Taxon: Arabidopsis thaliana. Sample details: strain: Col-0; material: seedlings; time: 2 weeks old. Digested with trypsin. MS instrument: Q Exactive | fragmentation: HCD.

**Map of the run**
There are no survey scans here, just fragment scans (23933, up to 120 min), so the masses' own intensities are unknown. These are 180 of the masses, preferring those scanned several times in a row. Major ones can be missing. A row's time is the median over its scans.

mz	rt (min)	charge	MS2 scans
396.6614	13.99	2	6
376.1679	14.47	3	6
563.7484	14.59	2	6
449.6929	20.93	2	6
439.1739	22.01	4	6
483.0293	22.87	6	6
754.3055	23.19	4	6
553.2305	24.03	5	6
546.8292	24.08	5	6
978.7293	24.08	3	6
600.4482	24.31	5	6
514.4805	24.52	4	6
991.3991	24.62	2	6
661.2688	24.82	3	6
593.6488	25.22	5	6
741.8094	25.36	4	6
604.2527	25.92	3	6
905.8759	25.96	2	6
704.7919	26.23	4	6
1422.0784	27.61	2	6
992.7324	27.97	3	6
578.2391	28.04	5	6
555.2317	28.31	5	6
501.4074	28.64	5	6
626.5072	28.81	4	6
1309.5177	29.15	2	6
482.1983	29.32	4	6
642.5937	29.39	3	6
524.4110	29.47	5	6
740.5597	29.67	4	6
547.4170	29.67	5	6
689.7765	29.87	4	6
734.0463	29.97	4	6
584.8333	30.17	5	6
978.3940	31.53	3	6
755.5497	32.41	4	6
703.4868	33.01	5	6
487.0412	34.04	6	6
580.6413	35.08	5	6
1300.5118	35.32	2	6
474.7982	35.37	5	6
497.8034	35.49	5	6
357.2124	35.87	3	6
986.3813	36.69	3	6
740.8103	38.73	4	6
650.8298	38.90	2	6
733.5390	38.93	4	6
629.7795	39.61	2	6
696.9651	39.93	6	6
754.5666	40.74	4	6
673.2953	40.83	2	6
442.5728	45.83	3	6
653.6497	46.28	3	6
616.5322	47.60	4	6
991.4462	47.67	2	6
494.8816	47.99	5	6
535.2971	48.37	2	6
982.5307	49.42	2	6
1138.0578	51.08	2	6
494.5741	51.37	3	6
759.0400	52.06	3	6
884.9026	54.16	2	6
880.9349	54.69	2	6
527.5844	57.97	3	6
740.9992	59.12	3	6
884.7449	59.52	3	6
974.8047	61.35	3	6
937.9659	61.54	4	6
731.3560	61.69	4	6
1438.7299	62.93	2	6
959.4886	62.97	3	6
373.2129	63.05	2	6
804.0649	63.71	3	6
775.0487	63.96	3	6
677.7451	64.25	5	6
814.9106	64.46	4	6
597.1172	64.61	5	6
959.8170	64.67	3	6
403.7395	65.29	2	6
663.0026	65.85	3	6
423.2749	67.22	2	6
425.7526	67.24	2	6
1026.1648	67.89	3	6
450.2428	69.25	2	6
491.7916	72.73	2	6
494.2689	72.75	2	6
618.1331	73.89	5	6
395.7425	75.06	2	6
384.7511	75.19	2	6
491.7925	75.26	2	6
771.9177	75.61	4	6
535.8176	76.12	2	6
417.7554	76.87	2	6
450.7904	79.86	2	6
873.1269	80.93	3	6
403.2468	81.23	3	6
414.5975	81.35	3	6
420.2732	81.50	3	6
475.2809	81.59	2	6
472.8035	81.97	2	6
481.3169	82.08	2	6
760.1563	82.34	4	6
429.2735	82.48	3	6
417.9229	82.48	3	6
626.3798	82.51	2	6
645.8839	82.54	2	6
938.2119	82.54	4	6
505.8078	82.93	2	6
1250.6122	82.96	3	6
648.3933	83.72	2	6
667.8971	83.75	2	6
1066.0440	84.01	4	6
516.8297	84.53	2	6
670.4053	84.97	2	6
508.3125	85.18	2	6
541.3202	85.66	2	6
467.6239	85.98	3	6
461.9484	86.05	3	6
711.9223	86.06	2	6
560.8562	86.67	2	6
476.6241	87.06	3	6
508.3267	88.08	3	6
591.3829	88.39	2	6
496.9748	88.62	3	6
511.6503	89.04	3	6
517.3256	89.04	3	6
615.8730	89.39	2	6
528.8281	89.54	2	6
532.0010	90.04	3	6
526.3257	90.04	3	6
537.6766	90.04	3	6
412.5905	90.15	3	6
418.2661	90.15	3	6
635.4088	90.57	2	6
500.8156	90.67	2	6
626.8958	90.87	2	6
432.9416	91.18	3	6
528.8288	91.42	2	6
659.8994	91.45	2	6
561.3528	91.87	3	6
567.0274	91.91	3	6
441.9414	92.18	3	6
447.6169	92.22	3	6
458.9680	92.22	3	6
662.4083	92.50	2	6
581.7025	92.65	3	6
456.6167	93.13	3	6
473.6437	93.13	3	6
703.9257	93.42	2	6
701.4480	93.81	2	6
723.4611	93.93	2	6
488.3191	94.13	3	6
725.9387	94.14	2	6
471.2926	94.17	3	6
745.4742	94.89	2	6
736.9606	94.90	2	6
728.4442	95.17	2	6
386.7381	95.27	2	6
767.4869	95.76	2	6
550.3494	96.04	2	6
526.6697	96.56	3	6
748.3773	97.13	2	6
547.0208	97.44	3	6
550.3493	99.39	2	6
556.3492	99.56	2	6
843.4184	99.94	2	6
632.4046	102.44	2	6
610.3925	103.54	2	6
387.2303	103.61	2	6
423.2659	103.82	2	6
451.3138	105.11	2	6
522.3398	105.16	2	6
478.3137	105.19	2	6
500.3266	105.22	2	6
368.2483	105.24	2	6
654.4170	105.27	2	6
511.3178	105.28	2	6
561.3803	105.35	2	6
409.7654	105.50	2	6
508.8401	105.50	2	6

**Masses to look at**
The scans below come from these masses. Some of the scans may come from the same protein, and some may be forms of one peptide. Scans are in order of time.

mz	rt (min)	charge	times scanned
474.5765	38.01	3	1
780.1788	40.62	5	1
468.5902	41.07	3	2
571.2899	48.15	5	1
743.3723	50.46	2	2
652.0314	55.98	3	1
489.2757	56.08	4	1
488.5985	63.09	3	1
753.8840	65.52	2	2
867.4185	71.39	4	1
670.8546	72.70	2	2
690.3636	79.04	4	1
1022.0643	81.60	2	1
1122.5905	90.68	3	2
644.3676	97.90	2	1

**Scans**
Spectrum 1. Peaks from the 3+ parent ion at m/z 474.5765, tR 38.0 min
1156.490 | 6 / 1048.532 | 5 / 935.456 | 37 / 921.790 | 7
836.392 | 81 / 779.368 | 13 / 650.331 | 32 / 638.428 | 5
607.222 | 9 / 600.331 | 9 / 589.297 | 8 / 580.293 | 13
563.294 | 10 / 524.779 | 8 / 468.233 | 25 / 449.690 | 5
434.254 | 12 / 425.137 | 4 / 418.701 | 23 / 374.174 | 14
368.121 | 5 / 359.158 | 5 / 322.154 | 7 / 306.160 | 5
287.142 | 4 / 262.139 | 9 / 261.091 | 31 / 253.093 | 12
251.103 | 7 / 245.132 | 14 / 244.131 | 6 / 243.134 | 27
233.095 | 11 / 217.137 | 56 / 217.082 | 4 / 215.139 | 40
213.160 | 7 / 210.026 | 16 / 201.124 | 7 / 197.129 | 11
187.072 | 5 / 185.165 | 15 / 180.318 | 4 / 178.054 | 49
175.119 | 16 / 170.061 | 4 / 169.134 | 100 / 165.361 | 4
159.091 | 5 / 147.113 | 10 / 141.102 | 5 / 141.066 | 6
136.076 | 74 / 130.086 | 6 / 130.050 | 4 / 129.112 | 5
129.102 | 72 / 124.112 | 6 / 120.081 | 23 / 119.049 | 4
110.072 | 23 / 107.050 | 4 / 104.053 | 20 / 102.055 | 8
Rank 1: LMELVGESEKMR
Estimated confidence: 99%
Could also be: none in contention
Peaks accounted for:
y7	836.392
a2	217.137
y8	935.456
y5	650.331
y8^2	468.233
y7^2	418.701
imm(M)	104.053
y1	175.119
b3	374.174
b2	245.132
y10-H2O^2	580.293
y6	779.368
y3	434.254
y4	563.294
y9^2	524.779
y10^2	589.297
imm(E)	102.055
y9	1048.532
y2	306.160
imm(R)	129.112

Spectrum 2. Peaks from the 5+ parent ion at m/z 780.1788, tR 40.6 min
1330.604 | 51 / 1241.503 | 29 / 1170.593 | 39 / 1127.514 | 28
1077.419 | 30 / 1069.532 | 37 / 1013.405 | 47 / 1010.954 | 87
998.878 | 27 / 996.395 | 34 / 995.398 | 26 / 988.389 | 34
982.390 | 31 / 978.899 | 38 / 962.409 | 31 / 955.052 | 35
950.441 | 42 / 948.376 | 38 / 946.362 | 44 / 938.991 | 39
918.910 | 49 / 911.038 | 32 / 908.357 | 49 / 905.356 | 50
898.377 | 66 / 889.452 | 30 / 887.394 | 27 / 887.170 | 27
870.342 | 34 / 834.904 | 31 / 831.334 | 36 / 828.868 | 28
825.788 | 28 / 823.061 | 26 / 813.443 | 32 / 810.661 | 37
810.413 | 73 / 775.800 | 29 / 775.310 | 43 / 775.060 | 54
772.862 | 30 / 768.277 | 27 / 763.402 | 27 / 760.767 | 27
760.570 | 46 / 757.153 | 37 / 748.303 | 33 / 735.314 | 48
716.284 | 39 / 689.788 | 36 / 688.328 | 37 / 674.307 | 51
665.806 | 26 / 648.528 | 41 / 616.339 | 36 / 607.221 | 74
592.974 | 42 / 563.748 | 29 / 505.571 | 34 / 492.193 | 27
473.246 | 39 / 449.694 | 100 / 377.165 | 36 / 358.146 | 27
Rank 1: VPGVTKTEVGYSHGIVHNPSYEDVC[Carbamidomethyl]TGTTGHNEVVR selected as M+1
Estimated confidence: 80%
Could also be: VPGVTKTEVGYSHGIVHN[Deamidated]PSYEDVC[Carbamidomethyl]TGTTGHNEVVR (confidence 10%)
The 1 Da shift has two readings: isotope or deamidation.
Peaks accounted for (best match):
y18^2	1010.954
y7	810.413
y12	1330.604
y18^3	674.307
y16^2	918.910
y11	1170.593
y10	1069.532
y5	616.339
y14^2	772.862
y20-H2O^2	1127.514
y15-NH3^2	828.868
b15^2	763.402
y12^2	665.806
b23^3	823.061

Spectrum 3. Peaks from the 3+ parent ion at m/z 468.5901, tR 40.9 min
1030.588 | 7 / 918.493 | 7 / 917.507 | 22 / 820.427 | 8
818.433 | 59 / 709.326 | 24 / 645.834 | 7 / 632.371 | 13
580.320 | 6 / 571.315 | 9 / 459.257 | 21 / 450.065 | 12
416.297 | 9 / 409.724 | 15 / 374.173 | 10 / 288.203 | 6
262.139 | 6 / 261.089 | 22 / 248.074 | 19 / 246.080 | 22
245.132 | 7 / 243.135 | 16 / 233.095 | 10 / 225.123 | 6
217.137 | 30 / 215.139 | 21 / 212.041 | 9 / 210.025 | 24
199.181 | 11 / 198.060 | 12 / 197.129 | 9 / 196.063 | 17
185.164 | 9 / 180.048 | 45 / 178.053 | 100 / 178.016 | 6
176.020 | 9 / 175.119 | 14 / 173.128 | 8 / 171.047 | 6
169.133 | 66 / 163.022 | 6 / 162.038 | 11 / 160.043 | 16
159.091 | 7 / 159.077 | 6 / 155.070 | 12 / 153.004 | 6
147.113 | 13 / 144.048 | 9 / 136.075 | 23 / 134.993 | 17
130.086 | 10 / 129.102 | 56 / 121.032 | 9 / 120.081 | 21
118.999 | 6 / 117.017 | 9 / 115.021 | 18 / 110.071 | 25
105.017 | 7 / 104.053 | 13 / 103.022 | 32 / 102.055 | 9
Rank 1: LMELVGESEKLR
Estimated confidence: 99%
Could also be: none in contention
Peaks accounted for:
y7	818.433
a2	217.137
y8	917.507
y8^2	459.257
y7^2	409.724
y1	175.119
imm(M)	104.053
y5	632.371
b3	374.173
imm(E)	102.055
y10-H2O^2	571.315
y3	416.297
b2	245.132
y9	1030.588
y11^2	645.834
y2	288.203
y10^2	580.320

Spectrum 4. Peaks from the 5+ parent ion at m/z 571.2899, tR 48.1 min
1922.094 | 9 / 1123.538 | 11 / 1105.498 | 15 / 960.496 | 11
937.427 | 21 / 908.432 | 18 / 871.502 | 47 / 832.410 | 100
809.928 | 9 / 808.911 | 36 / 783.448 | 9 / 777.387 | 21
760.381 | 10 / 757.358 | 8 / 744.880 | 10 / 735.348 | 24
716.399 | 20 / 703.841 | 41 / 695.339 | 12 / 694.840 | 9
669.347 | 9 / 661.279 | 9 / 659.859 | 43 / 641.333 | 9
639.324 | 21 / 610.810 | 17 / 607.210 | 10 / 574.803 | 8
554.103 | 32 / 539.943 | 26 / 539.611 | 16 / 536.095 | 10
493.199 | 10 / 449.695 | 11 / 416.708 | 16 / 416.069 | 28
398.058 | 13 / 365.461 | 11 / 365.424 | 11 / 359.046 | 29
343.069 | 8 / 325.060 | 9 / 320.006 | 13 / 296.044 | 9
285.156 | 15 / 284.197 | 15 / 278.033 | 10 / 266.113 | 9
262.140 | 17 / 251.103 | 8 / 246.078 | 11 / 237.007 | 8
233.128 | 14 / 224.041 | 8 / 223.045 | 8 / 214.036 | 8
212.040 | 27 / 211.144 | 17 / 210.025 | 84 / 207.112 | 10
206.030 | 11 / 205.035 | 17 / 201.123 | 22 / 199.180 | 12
Rank 1: LSKDQSDYVSIPIEGPYKPPHYRY
Estimated confidence: 90%
Could also be: none in contention
Peaks accounted for:
y6	832.410
y11^2	703.841
y13^2	808.911
y13^3 13C	539.943
y5	735.348
b2	201.123
y10^2	639.324
b8	937.427
y9^2	610.810
y6^2	416.708
y13^3	539.611
b10-H2O	1105.498
y11-NH3^2	695.339
b10	1123.538
y7	960.496
y12^2	760.381
b6-H2O	641.333
y11-H2O^2	694.840

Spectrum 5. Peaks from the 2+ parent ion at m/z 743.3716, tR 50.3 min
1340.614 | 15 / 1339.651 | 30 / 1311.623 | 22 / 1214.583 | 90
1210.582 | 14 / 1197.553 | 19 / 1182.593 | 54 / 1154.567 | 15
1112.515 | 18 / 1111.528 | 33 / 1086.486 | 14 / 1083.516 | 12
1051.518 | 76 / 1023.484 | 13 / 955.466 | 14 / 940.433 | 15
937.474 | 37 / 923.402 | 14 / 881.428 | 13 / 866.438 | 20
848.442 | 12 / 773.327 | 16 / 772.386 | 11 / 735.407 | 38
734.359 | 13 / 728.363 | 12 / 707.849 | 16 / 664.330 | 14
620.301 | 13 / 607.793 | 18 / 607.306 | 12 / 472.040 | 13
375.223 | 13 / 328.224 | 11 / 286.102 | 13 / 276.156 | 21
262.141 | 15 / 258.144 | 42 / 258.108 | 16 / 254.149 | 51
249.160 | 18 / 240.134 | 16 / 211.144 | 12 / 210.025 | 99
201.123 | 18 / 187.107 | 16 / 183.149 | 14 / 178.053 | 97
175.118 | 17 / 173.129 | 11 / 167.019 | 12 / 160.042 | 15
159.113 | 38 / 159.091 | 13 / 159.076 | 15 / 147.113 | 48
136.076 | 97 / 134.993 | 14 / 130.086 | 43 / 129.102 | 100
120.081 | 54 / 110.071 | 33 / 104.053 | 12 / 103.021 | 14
Rank 1: not identified

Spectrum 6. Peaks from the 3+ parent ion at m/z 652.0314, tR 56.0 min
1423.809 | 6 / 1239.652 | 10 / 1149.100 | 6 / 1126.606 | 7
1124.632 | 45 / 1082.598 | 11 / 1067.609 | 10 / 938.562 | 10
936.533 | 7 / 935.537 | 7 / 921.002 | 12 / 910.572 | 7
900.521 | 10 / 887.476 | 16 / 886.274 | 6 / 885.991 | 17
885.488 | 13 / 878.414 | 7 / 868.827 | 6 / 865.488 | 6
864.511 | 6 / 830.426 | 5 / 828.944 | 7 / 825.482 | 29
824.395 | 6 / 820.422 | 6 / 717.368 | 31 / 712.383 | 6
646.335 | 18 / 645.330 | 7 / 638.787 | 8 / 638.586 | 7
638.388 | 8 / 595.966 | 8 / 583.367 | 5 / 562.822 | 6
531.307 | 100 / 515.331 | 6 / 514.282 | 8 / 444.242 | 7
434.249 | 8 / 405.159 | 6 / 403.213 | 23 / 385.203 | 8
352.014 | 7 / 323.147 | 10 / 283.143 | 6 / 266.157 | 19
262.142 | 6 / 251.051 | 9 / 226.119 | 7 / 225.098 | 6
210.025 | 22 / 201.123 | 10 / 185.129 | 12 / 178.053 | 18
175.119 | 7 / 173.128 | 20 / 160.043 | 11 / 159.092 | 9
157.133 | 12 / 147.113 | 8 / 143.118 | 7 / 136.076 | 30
Rank 1: LALIREELEGLADPMRK
Estimated confidence: 99%
Could also be: none in contention
Peaks accounted for:
y4	531.307
b10	1124.632
y6	717.368
b7	825.482
y4^2	266.157
y5	646.335
y15^2 13C	885.991
y8	887.476
y15^2	885.488
y16^2	921.002
a2	157.133
b2	185.129
b8	938.562
b9	1067.609
y1	147.113
PMR internal	385.203
y4-NH3	514.282
y8^2	444.242
a8	910.572
y14^2	828.944
y14-NH3^2	820.422
b10^2	562.822

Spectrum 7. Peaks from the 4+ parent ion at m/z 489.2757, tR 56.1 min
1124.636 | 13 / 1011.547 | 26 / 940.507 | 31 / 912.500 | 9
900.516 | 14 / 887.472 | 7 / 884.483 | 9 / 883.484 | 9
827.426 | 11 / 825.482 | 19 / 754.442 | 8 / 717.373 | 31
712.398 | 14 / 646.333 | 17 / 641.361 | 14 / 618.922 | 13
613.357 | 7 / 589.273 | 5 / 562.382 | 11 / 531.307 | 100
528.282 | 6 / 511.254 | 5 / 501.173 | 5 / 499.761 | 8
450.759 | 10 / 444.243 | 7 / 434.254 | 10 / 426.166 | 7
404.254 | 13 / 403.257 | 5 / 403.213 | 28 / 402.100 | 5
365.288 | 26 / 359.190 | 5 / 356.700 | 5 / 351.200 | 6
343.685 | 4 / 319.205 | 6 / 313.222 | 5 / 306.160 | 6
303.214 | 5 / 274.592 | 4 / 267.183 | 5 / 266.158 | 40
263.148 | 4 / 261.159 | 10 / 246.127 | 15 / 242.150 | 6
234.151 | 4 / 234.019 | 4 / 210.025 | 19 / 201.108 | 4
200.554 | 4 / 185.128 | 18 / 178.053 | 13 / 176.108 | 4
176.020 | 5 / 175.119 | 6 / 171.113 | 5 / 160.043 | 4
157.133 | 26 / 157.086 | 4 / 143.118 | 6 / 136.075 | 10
The same neutral mass as scan 6, in a different charge state and at about the same time. Shared peaks include that scan's b7, b10, y4, y4^2, y5, y6, y8 and y8^2.
Rank 1: LALIREELEGLADPMRK
Estimated confidence: 99%
Could also be: none in contention
Peaks accounted for:
y4	531.307
y4^2	266.158
y6	717.373
a2	157.133
b7	825.482
b2	185.128
y5	646.333
b13^2	712.398
b10	1124.636
y3	434.254
y16-NH3^2	912.500
y9-H2O^2	499.761
y8	887.472
y8^2	444.243
GLA internal	242.150
GL-CO internal	143.118
IREE internal	528.282
y6^2	359.190
y2	303.214
GL internal	171.113

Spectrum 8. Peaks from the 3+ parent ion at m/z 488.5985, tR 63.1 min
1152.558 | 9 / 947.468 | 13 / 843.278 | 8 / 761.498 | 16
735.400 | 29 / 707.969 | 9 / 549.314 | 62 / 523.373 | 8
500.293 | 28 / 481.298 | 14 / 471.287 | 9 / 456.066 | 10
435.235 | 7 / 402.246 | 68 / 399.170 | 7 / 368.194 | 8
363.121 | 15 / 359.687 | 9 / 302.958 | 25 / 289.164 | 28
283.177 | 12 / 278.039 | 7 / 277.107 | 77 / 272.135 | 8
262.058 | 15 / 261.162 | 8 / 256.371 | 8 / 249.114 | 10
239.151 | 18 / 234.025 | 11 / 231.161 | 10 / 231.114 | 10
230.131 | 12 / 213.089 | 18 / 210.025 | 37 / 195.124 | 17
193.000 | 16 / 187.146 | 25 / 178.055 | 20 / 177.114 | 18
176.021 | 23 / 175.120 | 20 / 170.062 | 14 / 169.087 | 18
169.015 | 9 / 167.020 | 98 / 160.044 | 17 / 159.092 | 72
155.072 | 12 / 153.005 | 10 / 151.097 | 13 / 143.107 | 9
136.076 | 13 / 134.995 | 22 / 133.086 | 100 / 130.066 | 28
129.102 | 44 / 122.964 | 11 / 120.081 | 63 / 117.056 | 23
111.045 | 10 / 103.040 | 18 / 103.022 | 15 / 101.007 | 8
Rank 1: QFKIPDWFLNR
Estimated confidence: 90%
Could also be: none in contention
Peaks accounted for:
imm(W)	159.092
y3	402.246
imm(F)	120.081
y4	549.314
y5	735.400
b4-NH3	500.293
y2	289.164
y1	175.120
y7	947.468
y5-NH3^2	359.687
y2-NH3	272.135
y5^2	368.194

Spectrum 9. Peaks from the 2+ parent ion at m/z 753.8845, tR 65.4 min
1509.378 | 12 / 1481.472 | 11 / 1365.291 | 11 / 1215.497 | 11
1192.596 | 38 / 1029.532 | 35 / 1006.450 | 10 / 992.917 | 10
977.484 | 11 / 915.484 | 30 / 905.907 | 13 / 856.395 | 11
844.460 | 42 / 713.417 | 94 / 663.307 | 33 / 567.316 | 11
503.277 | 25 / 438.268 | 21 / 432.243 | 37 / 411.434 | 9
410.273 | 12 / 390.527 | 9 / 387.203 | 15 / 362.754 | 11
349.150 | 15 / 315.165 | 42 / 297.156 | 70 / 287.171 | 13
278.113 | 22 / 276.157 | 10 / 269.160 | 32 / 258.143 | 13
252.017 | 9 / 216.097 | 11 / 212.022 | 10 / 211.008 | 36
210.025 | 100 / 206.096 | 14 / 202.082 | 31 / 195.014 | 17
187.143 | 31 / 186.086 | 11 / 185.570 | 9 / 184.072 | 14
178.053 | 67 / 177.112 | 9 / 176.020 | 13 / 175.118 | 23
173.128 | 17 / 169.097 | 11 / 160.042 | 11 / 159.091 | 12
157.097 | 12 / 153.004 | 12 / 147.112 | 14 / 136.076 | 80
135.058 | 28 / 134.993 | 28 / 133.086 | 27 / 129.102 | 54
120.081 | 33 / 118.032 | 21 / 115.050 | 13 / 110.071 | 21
Rank 1: [Carbamyl]-ASIYNAMPLAGVEK
Estimated confidence: 85%
Could also be: none in contention
Peaks accounted for:
y7	713.417
imm(Y)	136.076
b3-H2O	297.156
y1-H2O	129.102
b3	315.165
y8	844.460
y11	1192.596
y4	432.243
y10	1029.532
b6	663.307
b2	202.082
y9	915.484
y5	503.277
YN internal	278.113
PLAGV internal	438.268
YNA internal	349.150
b2-H2O	184.072
y1	147.112
y2-H2O	258.143
a3	287.171
b1	115.050
GV internal	157.097
NA internal	186.086
y2	276.157

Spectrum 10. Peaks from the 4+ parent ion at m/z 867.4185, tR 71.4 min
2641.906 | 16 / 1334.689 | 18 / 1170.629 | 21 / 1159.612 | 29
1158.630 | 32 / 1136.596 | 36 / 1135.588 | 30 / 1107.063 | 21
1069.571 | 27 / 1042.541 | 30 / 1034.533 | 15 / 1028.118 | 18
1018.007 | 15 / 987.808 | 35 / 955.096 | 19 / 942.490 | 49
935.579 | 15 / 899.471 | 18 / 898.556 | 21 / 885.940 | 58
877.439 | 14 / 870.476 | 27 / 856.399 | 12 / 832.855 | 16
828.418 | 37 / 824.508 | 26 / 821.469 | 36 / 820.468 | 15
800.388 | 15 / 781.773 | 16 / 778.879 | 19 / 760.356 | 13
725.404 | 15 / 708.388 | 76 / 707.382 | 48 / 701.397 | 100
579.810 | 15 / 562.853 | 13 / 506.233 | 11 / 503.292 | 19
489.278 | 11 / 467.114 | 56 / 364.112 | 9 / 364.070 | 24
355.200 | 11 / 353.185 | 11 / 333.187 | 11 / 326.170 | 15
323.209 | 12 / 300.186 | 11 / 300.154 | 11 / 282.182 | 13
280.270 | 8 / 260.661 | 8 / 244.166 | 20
Rank 1: VQYDPKEC[Carbamidomethyl]SFESLLDVFWNRHDPTTLNR
Estimated confidence: 90%
Could also be: none in contention
Peaks accounted for:
y6	701.397
y14^2	885.940
y15^2	942.490
y13^2	828.418
y24^3	987.808
y17^2	1042.541
y18^2	1107.063
b23^3	955.096
y12^2	778.879
y4	503.292
y14-NH3^2	877.439
b4	506.233
PKE internal	355.200
PTT internal	300.154

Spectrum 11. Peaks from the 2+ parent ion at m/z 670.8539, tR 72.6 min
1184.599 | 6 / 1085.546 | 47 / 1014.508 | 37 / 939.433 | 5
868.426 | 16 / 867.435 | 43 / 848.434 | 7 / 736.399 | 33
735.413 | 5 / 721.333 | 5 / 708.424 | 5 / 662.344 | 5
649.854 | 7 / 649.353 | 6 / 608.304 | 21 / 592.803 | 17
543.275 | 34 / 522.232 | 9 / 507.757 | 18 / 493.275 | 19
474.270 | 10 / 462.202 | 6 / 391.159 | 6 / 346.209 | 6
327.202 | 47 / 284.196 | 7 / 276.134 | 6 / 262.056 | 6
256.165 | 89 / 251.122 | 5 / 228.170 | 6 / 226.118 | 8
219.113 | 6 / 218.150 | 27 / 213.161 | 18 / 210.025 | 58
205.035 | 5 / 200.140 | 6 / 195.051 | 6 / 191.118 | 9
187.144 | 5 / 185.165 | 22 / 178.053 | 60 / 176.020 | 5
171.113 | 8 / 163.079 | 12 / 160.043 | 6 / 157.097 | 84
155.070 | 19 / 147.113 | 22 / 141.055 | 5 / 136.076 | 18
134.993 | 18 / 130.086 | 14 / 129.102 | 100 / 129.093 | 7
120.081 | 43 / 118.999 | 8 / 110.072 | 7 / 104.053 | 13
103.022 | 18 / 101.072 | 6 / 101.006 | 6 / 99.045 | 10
Rank 1: [Carbamyl]-LVAFMKDFQAK
Estimated confidence: 90%
Could also be: none in contention
Peaks accounted for:
a1	129.102
b2	256.165
b1	157.097
b3	327.202
y9	1085.546
y7	867.435
imm(F)	120.081
y8	1014.508
y9^2	543.275
y6	736.399
y2	218.150
y1	147.113
y5	608.304
y4	493.275
y8^2	507.757
y1-NH3	130.086
imm(M)	104.053
b4	474.270
AF-CO internal	191.118
VA internal	171.113
b7	848.434
AF internal	219.113
a2	228.170
y3	346.209
DFQA internal	462.202
FQ internal	276.134
imm(Q)	101.072
y2-H2O	200.140
DFQ internal	391.159
precursor-NH3^2	662.344

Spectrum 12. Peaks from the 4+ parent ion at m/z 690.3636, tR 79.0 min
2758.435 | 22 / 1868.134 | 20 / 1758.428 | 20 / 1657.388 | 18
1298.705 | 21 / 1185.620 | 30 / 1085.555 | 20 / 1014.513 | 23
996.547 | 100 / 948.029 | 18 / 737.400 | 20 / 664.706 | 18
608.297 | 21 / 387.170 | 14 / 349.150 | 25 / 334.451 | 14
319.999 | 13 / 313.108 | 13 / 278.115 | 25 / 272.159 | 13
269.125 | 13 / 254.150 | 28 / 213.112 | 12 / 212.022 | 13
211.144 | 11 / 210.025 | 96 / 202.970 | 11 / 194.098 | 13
Against scan 11, the neutral mass is about 1417.73 Da heavier. Recurring here: that scan's y5, y8 and y9.
Rank 1: ASIYNAM[Oxidation]PLAGVEKLVAFMKDFQAK
Estimated confidence: 90%
Could also be: none in contention
Peaks accounted for:
y18^2	996.547
b3-H2O	254.150
YNA internal	349.150
y8	1014.513
precursor	2758.435
y5	608.297
y20^3	737.400
y9	1085.555
y18^3	664.706
y17^2	948.029
b3	272.159

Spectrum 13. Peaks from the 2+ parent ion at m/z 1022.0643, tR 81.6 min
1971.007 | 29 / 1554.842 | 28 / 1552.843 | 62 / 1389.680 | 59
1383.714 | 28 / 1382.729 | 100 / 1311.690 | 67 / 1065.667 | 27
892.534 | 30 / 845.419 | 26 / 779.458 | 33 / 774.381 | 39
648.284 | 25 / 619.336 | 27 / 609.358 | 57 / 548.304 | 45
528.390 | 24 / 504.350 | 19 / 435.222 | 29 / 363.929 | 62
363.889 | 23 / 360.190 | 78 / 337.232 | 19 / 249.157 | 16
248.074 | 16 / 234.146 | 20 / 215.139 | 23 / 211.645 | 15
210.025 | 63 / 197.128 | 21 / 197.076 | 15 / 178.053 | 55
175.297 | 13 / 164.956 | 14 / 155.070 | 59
Rank 1: ITYLGIASC[Carbamidomethyl]TALAVYVLSK
Estimated confidence: 99%
Could also be: none in contention
Peaks accounted for:
y13	1382.729
b3-H2O	360.190
y12	1311.690
y15	1552.843
y5	609.358
b5	548.304
y7	779.458
y8	892.534
TYLG internal	435.222
b2	215.139
b2-H2O	197.128
y2	234.146

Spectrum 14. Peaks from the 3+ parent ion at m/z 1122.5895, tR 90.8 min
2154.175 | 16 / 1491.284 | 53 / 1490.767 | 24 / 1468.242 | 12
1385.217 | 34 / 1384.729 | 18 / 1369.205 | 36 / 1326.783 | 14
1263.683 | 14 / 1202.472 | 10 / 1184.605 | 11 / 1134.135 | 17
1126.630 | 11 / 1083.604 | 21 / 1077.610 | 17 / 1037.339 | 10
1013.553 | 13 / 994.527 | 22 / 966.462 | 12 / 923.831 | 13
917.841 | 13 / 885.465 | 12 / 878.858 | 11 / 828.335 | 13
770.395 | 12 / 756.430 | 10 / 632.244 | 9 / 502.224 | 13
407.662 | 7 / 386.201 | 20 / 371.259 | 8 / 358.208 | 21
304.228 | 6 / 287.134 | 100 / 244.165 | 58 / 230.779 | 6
Rank 1: TGQVPDPTSTDNPEFQIVLSIIKEGLQVDPK
Estimated confidence: 90%
Could also be: none in contention
Peaks accounted for:
b3	287.134
y2	244.165
y27^2	1490.767
a4	358.208
b4	386.201
y25^2	1384.729
y20^2	1134.135
y12	1326.783
y9	1013.553
PEFQ internal	502.224
y8	885.465
b10-H2O	966.462
y10	1126.630
y7	756.430

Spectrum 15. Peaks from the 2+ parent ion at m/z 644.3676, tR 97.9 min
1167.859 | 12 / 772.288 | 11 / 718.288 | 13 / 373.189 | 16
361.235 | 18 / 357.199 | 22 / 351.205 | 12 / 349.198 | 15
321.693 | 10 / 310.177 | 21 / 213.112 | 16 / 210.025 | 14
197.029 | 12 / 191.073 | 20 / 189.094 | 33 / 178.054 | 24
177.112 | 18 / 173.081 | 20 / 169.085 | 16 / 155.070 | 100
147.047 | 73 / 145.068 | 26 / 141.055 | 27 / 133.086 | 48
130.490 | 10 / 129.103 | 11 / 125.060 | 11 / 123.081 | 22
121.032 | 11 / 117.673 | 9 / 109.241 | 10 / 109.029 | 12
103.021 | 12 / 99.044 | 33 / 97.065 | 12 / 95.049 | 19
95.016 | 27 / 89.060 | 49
Rank 1: unassigned

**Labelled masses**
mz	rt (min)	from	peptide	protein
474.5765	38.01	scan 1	LMELVGESEKMR	hypothetical protein (A0A384LIF9)
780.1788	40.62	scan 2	VPGVTKTEVGYSHGIVHNPSYEDVC[Carbamidomethyl]TGTTGHNEVVR selected as M+1 (uncertain)	MSR4
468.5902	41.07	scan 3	LMELVGESEKLR	a variant or close relative of hypothetical protein (A0A384LIF9)
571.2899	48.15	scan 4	LSKDQSDYVSIPIEGPYKPPHYRY	SAHH1
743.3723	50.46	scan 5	unassigned	-
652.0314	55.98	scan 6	LALIREELEGLADPMRK	hypothetical protein (A0A384LIF9)
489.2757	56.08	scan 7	LALIREELEGLADPMRK	hypothetical protein (A0A384LIF9)
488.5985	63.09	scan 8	QFKIPDWFLNR	RPS18A
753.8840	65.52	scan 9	[Carbamyl]-ASIYNAMPLAGVEK	PSAT1 (or a close relative)
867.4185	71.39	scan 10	VQYDPKEC[Carbamidomethyl]SFESLLDVFWNRHDPTTLNR	MSR4
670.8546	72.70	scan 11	[Carbamyl]-LVAFMKDFQAK	PSAT1
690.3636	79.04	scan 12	ASIYNAM[Oxidation]PLAGVEKLVAFMKDFQAK	PSAT1
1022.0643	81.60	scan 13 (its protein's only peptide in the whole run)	ITYLGIASC[Carbamidomethyl]TALAVYVLSK	COX6A (rests on one peptide)
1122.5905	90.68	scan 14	TGQVPDPTSTDNPEFQIVLSIIKEGLQVDPK	SAHH1
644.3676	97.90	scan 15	unassigned	-

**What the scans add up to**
- Scans 1, 3, 6 and 7: 3 peptides of hypothetical protein (AXX17_At3g09680, A0A384LIF9) or of its close relatives.
- Scans 2 and 10: 2 peptides of Peptide methionine sulfoxide reductase A4, chloroplastic (MSR4, P54150). These scans cover residues 111-174 of its 258 residues.
- Scans 4 and 14: 2 peptides of Adenosylhomocysteinase 1 (SAHH1, O23255). These scans cover residues 160-190 and 462-485 of its 485 residues.
- Scans 9, 11 and 12: 3 peptides of Phosphoserine aminotransferase 1, chloroplastic (PSAT1, Q96255). These scans cover residues 404-428 of its 430 residues. 1 of the peptides could also come from a close relative.